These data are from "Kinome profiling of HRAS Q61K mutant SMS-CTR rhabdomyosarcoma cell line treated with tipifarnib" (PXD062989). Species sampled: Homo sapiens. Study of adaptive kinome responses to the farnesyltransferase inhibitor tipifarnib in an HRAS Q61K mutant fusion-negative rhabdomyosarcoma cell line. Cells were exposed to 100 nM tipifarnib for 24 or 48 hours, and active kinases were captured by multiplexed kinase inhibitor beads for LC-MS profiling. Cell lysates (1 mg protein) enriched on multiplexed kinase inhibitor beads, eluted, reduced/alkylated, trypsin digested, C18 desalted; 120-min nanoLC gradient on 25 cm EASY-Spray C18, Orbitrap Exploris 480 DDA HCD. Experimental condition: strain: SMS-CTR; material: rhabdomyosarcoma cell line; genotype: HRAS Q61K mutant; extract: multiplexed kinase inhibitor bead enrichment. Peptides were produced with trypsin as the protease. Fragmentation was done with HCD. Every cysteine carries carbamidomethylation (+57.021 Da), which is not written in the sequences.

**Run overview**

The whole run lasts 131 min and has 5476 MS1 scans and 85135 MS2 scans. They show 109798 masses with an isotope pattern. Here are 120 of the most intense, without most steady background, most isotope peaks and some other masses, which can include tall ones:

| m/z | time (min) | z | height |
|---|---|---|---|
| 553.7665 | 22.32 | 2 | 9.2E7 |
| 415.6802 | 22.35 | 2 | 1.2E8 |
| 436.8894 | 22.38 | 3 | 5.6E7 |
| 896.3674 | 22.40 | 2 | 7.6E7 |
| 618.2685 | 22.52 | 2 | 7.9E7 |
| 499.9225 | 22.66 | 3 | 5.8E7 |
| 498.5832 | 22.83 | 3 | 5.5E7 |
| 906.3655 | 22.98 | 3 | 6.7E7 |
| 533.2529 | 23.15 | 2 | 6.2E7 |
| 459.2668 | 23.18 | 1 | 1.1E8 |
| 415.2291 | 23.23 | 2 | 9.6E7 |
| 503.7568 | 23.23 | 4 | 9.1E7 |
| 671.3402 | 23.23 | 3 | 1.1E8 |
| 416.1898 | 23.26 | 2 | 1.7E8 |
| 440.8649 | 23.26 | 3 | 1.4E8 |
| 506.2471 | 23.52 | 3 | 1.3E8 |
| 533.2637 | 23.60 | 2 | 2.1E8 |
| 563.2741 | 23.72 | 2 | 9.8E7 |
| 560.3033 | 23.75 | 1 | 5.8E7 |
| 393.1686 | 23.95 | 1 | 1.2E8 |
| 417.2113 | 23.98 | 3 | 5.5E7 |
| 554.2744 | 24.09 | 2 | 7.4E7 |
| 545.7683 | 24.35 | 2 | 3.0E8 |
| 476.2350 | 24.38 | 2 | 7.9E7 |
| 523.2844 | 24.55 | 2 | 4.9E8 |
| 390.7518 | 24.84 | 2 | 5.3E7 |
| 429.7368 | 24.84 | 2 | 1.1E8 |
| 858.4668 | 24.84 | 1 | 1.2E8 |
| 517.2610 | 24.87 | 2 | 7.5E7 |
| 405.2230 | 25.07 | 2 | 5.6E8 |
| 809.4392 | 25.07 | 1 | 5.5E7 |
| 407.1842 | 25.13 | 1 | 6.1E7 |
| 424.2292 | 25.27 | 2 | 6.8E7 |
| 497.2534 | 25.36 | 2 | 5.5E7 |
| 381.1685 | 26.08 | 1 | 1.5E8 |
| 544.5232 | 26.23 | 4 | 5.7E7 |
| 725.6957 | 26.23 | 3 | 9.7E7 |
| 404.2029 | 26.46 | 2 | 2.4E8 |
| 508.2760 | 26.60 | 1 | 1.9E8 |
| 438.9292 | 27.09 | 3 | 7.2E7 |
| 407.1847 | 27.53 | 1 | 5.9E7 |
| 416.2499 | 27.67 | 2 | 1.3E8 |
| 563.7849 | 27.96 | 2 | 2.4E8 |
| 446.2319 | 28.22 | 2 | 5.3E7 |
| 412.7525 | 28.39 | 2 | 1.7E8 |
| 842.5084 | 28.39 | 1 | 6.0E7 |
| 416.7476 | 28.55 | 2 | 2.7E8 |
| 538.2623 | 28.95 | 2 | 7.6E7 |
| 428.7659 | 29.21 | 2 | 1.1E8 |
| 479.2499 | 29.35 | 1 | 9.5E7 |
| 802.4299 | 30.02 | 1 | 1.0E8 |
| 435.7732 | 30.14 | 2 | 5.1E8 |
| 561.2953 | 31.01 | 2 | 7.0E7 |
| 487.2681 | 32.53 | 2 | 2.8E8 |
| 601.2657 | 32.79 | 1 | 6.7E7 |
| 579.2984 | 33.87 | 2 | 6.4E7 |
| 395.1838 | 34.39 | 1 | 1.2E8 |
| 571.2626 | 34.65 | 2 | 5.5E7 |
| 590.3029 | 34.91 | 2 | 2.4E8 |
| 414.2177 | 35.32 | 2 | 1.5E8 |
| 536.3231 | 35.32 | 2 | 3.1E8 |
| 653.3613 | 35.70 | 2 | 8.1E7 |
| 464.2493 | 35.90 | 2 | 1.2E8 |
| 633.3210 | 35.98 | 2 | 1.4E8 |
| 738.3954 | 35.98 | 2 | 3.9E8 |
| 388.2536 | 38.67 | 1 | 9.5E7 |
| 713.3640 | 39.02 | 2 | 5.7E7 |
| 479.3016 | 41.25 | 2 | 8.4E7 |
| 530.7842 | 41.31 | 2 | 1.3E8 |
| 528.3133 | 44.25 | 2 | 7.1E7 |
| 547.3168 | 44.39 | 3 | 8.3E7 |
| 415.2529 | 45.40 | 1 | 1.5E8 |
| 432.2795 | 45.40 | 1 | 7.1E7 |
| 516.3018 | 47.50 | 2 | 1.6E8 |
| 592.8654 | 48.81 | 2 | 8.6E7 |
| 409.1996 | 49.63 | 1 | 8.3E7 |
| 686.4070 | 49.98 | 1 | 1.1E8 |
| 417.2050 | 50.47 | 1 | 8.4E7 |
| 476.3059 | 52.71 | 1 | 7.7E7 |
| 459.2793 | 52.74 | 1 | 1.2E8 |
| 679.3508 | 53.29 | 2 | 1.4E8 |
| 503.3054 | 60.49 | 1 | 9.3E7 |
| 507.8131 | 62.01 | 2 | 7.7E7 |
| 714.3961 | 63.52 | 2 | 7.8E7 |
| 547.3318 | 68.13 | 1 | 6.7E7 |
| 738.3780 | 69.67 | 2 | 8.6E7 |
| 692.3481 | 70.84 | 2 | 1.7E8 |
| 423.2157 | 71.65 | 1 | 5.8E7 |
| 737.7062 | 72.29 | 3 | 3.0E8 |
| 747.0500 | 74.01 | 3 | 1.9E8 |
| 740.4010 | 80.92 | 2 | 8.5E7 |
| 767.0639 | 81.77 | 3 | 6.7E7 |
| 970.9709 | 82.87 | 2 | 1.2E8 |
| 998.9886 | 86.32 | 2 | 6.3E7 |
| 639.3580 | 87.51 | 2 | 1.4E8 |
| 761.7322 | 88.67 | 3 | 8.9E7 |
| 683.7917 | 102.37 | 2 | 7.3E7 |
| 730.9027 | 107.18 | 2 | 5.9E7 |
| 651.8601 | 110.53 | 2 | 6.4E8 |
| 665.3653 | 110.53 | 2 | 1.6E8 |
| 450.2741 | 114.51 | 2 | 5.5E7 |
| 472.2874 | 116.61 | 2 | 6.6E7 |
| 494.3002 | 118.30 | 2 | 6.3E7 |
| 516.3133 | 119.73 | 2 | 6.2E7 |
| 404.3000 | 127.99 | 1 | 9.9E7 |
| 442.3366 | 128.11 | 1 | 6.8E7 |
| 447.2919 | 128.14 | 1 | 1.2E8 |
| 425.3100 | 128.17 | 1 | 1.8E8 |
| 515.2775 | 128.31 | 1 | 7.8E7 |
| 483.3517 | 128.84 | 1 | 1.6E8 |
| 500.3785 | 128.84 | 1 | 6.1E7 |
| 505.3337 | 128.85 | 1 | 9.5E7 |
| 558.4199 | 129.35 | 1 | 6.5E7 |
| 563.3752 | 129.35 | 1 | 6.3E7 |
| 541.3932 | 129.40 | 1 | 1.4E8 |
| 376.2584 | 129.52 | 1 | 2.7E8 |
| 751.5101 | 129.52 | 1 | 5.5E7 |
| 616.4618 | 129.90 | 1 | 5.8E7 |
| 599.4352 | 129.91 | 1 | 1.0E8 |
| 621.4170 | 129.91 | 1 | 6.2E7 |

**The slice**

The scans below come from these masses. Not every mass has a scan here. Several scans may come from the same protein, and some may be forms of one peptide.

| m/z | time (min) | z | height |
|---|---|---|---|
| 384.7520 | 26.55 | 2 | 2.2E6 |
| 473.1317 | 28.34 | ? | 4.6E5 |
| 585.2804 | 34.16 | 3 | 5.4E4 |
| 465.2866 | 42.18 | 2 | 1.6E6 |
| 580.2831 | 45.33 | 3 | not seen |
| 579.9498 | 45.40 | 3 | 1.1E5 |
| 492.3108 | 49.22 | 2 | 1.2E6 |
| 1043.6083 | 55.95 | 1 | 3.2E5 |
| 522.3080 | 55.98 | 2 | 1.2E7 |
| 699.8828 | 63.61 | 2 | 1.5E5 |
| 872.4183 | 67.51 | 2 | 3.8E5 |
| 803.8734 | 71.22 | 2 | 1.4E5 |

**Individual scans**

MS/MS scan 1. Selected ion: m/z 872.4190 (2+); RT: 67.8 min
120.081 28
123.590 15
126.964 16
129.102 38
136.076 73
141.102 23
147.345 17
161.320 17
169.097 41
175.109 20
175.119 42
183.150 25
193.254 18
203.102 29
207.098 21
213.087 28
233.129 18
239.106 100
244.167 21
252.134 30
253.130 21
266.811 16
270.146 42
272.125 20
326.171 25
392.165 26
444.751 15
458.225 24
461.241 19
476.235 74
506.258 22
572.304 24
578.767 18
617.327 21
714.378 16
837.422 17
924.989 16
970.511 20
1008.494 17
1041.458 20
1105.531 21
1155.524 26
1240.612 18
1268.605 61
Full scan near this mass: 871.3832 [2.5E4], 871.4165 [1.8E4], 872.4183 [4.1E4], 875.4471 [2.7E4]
Best candidate: LPDYKPYPMYPATTS, strong, 85%
Matched peaks: 476.235 [y5]; 136.076 [Imm-Y]; 1268.605 [b10]; 270.146 [int(PAT)]; 252.134 [int(PAT-H2O)]; 392.165 [int(YPM)]; 326.171 [b3]; 183.150 [a2]; 458.225 [y5-H2O]; 617.327 [b5]; 1105.531 [b9]; 207.098 [y2]; 1240.612 [a10]; 714.378 [b6]

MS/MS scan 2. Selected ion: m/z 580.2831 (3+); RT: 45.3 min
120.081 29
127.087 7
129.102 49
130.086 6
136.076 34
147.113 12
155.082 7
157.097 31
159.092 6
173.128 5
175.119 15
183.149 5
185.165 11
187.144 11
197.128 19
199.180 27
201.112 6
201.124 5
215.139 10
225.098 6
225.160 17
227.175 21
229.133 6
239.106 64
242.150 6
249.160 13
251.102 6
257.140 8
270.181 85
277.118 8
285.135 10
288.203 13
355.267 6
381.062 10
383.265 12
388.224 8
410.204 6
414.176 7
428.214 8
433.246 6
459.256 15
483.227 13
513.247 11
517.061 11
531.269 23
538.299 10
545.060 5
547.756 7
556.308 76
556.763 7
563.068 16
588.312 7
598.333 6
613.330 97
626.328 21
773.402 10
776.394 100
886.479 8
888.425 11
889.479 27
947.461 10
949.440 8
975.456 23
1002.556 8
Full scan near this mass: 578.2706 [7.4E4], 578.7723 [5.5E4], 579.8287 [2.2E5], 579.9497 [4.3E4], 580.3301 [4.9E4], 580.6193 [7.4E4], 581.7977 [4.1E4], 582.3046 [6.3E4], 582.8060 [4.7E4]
Best candidate: HFEVLHSDLEPQMR isolated at M+1, very strong, 99%
Matched peaks: 120.081 [Imm-F]; 531.269 [y4]; 975.456 [y8]; 626.328 [b5]; 175.119 [y1]; 483.227 [b8^2]; 888.425 [y7]; 513.247 [b4]; 773.402 [y6]; 285.135 [b2]; 257.140 [a2]; 556.763 [y9^2]; 547.756 [y9-H2O^2]; 414.176 [b3]; 598.333 [a5]

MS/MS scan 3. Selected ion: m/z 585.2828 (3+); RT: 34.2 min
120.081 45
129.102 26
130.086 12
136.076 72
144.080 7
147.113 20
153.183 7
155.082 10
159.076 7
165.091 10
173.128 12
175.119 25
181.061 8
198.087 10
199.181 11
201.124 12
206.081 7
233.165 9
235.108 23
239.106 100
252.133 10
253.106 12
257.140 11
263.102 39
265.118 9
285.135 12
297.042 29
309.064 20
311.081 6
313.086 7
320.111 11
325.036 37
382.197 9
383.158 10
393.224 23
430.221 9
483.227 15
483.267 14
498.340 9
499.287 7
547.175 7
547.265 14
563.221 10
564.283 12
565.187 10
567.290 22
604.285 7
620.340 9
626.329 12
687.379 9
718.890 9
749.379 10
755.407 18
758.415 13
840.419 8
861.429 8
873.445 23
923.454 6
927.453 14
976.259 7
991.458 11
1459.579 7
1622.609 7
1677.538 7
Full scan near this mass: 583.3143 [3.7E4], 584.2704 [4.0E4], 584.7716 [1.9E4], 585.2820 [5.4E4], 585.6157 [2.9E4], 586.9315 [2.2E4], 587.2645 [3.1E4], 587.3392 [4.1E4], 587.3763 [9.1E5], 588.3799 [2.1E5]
Best candidate: HFEVLHSDLEPQM[+15.9949]R, strong, 90%
Matched peaks: 120.081 [Imm-F]; 175.119 [y1]; 483.227 [b8^2]; 483.267 [y4-CH4SO]; 547.265 [y4]; 927.453 [y8-CH4SO]; 626.329 [b5]; 285.135 [b2]; 991.458 [y8]; 257.140 [a2]; 382.197 [b6^2]; 840.419 [y7-CH4SO]; 604.285 [b10^2]

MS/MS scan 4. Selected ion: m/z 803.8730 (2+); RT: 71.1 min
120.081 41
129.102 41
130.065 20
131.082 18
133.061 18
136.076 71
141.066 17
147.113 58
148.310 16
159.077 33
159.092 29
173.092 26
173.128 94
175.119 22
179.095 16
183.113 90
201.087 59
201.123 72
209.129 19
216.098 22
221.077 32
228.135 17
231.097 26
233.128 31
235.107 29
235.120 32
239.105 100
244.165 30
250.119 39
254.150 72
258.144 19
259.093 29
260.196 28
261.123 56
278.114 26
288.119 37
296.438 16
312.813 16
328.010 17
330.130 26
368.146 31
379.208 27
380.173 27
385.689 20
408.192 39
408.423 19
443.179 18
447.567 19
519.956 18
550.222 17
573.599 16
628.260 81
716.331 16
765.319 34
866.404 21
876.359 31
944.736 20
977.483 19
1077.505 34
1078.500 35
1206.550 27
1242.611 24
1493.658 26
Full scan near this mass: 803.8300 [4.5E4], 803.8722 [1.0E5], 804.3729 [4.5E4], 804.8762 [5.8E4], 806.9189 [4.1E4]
Best candidate: ISAEEALQHPYFSD, very strong, 99%
Matched peaks: 173.128 [a2]; 183.113 [b2-H2O]; 628.260 [y5]; 254.150 [b3-H2O]; 201.123 [b2]; 136.076 [Imm-Y]; 120.081 [Imm-F]; 408.192 [int(PYF)]; 288.119 [int(SAE)]; 1078.500 [y9+i]; 765.319 [y6]; 1077.505 [y9]; 221.077 [y2]; 368.146 [y3]; 876.359 [y7-NH3]; 244.165 [a3]; 379.208 [int(LQH)]; 1206.550 [y10]; 1493.658 [y13]; 330.130 [int(AEE)]

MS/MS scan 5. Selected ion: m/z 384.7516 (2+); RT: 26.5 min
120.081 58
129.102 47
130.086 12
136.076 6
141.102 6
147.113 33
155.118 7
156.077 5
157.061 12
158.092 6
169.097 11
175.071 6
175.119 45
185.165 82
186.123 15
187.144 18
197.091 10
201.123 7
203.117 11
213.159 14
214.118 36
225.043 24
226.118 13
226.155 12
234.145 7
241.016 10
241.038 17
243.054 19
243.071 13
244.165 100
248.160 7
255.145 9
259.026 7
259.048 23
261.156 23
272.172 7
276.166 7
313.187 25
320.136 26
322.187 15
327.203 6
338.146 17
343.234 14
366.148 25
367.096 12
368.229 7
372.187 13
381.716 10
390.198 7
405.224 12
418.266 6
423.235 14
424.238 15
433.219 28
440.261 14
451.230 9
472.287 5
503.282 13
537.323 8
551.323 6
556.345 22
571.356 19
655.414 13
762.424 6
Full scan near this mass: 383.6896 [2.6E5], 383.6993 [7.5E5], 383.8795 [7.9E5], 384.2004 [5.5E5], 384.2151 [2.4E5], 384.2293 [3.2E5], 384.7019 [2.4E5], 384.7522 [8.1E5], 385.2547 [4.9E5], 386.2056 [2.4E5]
Best candidate: LVNVVPK, very strong, 99%
Matched peaks: 244.165 [y2]; 185.165 [a2]; 129.102 [y1-H2O]; 147.113 [y1]; 313.187 [int(VNV)]; 556.345 [y5]; 213.159 [b2]; 343.234 [y3]; 655.414 [y6]; 226.155 [y2-H2O]; 130.086 [y1-NH3]; 327.203 [b3]

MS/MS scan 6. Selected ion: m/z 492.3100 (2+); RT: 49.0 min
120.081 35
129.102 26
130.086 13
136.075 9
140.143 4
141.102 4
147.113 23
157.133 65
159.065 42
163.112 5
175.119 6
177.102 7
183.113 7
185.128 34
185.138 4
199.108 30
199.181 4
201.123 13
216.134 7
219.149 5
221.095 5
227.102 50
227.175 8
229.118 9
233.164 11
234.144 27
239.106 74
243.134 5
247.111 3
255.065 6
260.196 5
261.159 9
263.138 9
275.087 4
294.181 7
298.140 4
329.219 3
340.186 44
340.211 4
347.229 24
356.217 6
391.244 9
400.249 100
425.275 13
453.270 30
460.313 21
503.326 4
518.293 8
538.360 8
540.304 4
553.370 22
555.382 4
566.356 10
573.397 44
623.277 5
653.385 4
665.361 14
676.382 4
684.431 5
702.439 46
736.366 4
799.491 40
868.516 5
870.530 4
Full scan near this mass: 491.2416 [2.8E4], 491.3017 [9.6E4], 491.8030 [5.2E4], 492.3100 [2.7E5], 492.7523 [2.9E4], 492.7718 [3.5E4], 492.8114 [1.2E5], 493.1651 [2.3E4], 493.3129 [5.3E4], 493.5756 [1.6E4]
Best candidate: LAPEIILSK, very strong, 99%
Matched peaks: 400.249 [y7^2]; 157.133 [a2]; 227.102 [int(PE)]; 702.439 [y6]; 573.397 [y5]; 340.186 [int(PEI)]; 799.491 [y7]; 185.128 [b2]; 453.270 [int(PEII)]; 199.108 [int(PE-CO)]; 234.144 [y2]; 129.102 [y1-H2O]; 347.229 [y3]; 147.113 [y1]; 460.313 [y4]; 201.123 [int(LS)]; 130.086 [y1-NH3]; 566.356 [int(PEIIL)]; 391.244 [y7-H2O^2]; 227.175 [int(II)]; 216.134 [y2-H2O]; 183.113 [int(LS-H2O)]; 356.217 [int(EII)]; 684.431 [y6-H2O]; 243.134 [int(EI)]; 298.140 [int(APE)]; 199.181 [int(II-CO)]; 555.382 [y5-H2O]; 870.530 [y8]; 653.385 [int(PEIILS)]; 329.219 [y3-H2O]

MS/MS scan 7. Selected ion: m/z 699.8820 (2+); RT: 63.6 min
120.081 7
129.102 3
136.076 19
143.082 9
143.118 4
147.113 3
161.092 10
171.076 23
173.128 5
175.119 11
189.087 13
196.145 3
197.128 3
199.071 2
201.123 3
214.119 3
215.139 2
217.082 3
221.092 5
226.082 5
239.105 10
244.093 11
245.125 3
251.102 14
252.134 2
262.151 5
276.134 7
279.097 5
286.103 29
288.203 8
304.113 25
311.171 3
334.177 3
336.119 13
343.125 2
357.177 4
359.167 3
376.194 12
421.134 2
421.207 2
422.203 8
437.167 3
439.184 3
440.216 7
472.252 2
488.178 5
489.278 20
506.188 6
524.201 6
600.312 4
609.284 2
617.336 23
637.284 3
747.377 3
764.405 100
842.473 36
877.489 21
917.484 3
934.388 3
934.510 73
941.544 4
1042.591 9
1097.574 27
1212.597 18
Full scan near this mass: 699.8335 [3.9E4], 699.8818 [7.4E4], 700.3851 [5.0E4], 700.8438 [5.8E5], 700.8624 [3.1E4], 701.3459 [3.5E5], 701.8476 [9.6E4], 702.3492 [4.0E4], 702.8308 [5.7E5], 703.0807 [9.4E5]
Best candidate: ENITVPLQTDLR, very strong, 99%
Matched peaks: 842.473 [y7]; 244.093 [b2]; 175.119 [y1]; 1042.591 [y9]; 288.203 [y2]; 440.216 [b4-H2O]; 226.082 [b2-H2O]; 941.544 [y8]; 357.177 [b3]
Likely interfering peptide: STDYGIFQINSR (2+, m/z 700.84): 189.087 [b2]; 262.151 [y2]; 304.113 [b3]; 376.194 [y3]; 489.278 [y4]; 524.201 [b5]; 617.336 [y5]; 637.284 [b6]; 764.405 [y6]; 877.489 [y7]; 934.510 [y8]; 1097.574 [y9]; 1212.597 [y10]

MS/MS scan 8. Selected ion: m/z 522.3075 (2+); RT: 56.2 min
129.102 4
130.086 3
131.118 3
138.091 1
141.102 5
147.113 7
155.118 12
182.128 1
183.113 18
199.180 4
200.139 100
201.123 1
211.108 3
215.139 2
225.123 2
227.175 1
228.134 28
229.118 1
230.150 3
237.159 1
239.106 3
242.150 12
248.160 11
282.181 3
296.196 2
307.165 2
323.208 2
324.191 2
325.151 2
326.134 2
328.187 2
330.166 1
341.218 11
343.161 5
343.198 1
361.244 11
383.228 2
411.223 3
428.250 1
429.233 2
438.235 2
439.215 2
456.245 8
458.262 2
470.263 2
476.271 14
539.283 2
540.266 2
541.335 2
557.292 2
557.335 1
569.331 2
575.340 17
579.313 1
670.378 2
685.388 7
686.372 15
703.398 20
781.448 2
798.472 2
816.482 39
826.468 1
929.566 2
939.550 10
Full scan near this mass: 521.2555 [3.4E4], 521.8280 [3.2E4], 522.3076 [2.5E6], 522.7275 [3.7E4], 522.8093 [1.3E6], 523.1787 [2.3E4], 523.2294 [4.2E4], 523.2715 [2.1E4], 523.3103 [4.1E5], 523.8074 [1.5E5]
Best candidate: NLLQVDLTK, very strong, 99%
Matched peaks: 200.139 [a2]; 816.482 [y7]; 228.134 [b2]; 703.398 [y6]; 575.340 [y5]; 686.372 [y6-NH3]; 476.271 [y4]; 242.150 [int(LQ)]; 361.244 [y3]; 341.218 [b3]; 248.160 [y2]; 456.245 [int(LQVD)]; 147.113 [y1]; 685.388 [y6-H2O]; 343.161 [int(QVD)]; 199.180 [int(LL-CO)]; 129.102 [y1-H2O]; 130.086 [y1-NH3]; 230.150 [y2-H2O]; 211.108 [b2-NH3]; 324.191 [b3-NH3]; 798.472 [y7-H2O]; 328.187 [int(VDL)]; 323.208 [b3-H2O]; 215.139 [int(LT)]; 429.233 [int(VDLT)]; 458.262 [y4-H2O]; 929.566 [y8]; 343.198 [y6-H2O^2]; 227.175 [int(LL)]; 330.166 [int(DLT)]; 229.118 [int(DL)]; 201.123 [int(DL-CO)]

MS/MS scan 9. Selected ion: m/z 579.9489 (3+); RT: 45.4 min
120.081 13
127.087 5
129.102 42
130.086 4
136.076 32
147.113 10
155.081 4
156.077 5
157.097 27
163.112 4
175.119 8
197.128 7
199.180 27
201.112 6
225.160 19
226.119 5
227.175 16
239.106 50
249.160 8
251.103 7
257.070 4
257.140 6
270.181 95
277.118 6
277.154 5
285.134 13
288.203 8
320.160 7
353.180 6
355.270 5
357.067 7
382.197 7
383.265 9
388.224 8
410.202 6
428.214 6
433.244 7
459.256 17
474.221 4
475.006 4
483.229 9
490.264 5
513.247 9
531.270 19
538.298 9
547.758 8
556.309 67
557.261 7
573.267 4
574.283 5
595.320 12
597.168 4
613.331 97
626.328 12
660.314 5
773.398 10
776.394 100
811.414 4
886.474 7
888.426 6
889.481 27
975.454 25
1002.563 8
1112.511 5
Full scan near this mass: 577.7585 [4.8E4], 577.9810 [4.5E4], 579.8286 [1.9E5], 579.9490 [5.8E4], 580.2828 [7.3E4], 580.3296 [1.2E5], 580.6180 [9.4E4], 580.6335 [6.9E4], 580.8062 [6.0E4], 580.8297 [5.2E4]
Compared with scan 3, this peptide measures about 16.00 Da lighter. Shared peaks include scan 3's b2, b5, b6^2, b8^2 and y1. Shifted by that mass: scan 3's y4 to 531.270, y8 to 975.454.
Best candidate: HFEVLHSDLEPQMR, very strong, 99%
Matched peaks: 975.454 [y8]; 531.270 [y4]; 120.081 [Imm-F]; 285.134 [b2]; 626.328 [b5]; 773.398 [y6]; 483.229 [b8^2]; 513.247 [b4]; 175.119 [y1]; 547.758 [y9-H2O^2]; 382.197 [b6^2]; 257.140 [a2]; 888.426 [y7]; 1112.511 [y9]; 660.314 [y5]; 474.221 [b8-H2O^2]

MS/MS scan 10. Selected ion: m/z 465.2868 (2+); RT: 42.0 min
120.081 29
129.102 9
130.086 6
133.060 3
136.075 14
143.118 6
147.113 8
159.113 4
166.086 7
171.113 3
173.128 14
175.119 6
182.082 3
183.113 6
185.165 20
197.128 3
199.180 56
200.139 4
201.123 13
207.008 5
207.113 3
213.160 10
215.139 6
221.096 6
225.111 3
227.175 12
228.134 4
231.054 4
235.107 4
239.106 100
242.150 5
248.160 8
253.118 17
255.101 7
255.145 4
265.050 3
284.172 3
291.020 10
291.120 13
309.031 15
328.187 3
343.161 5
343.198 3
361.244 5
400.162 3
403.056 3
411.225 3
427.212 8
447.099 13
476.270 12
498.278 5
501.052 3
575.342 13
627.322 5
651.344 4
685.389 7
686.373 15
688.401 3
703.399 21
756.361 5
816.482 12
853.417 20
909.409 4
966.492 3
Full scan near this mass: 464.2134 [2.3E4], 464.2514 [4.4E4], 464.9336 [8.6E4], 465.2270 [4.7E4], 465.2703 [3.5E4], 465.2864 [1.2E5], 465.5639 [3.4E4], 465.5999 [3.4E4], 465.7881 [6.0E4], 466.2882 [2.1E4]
Against scan 8, this peptide measures about 114.04 Da lighter. Shared peaks include that scan's y1, y2, y3, y4, y5, y6 and y7. Moved by the same mass: that scan's b3 to 227.175 (b2 here).
Best candidate: LLQVDLTK, very strong, 99%
Matched peaks: 199.180 [a2]; 703.399 [y6]; 686.373 [y6-NH3]; 575.342 [y5]; 476.270 [y4]; 227.175 [b2]; 816.482 [y7]; 129.102 [y1-H2O]; 147.113 [y1]; 248.160 [y2]; 685.389 [y6-H2O]; 130.086 [y1-NH3]; 361.244 [y3]; 343.161 [int(QVD)]; 343.198 [y6-H2O^2]; 328.187 [int(VDL)]

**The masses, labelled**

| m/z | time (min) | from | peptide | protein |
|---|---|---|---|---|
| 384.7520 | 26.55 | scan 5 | LVNVVPK | CDK5 |
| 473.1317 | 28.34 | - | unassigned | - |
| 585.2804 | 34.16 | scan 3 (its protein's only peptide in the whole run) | HFEVLHSDLEPQM[+15.9949]R | CCNE2 (rests on one peptide) |
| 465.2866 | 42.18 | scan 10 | LLQVDLTK | PRKACA (or a close relative) |
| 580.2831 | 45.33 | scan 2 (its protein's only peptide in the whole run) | HFEVLHSDLEPQMR isolated at M+1 | CCNE2 (rests on one peptide) |
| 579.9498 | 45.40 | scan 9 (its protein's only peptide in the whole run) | HFEVLHSDLEPQMR | CCNE2 (rests on one peptide) |
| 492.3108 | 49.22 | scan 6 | LAPEIILSK | PRKACA (or a close relative) |
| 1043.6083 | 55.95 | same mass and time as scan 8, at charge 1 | NLLQVDLTK | PRKACA (or a close relative) |
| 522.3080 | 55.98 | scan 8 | NLLQVDLTK | PRKACA (or a close relative) |
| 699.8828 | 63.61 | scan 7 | ENITVPLQTDLR | ERN1 |
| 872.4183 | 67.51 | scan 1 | LPDYKPYPMYPATTS | CDK5 |
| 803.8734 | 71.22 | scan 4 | ISAEEALQHPYFSD | CDK5 |

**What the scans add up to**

- Scans 1, 4 and 5: 3 peptides of Cyclin-dependent kinase 5 (CDK5, Q00535). These scans cover residues 233-254 and 275-288 of its 292 residues.
- Scans 6, 8 and 10: 3 peptides of cAMP-dependent protein kinase catalytic subunit alpha (PRKACA, P17612). These scans cover residues 206-214 and 272-280 of its 351 residues. Each could also come from a close relative.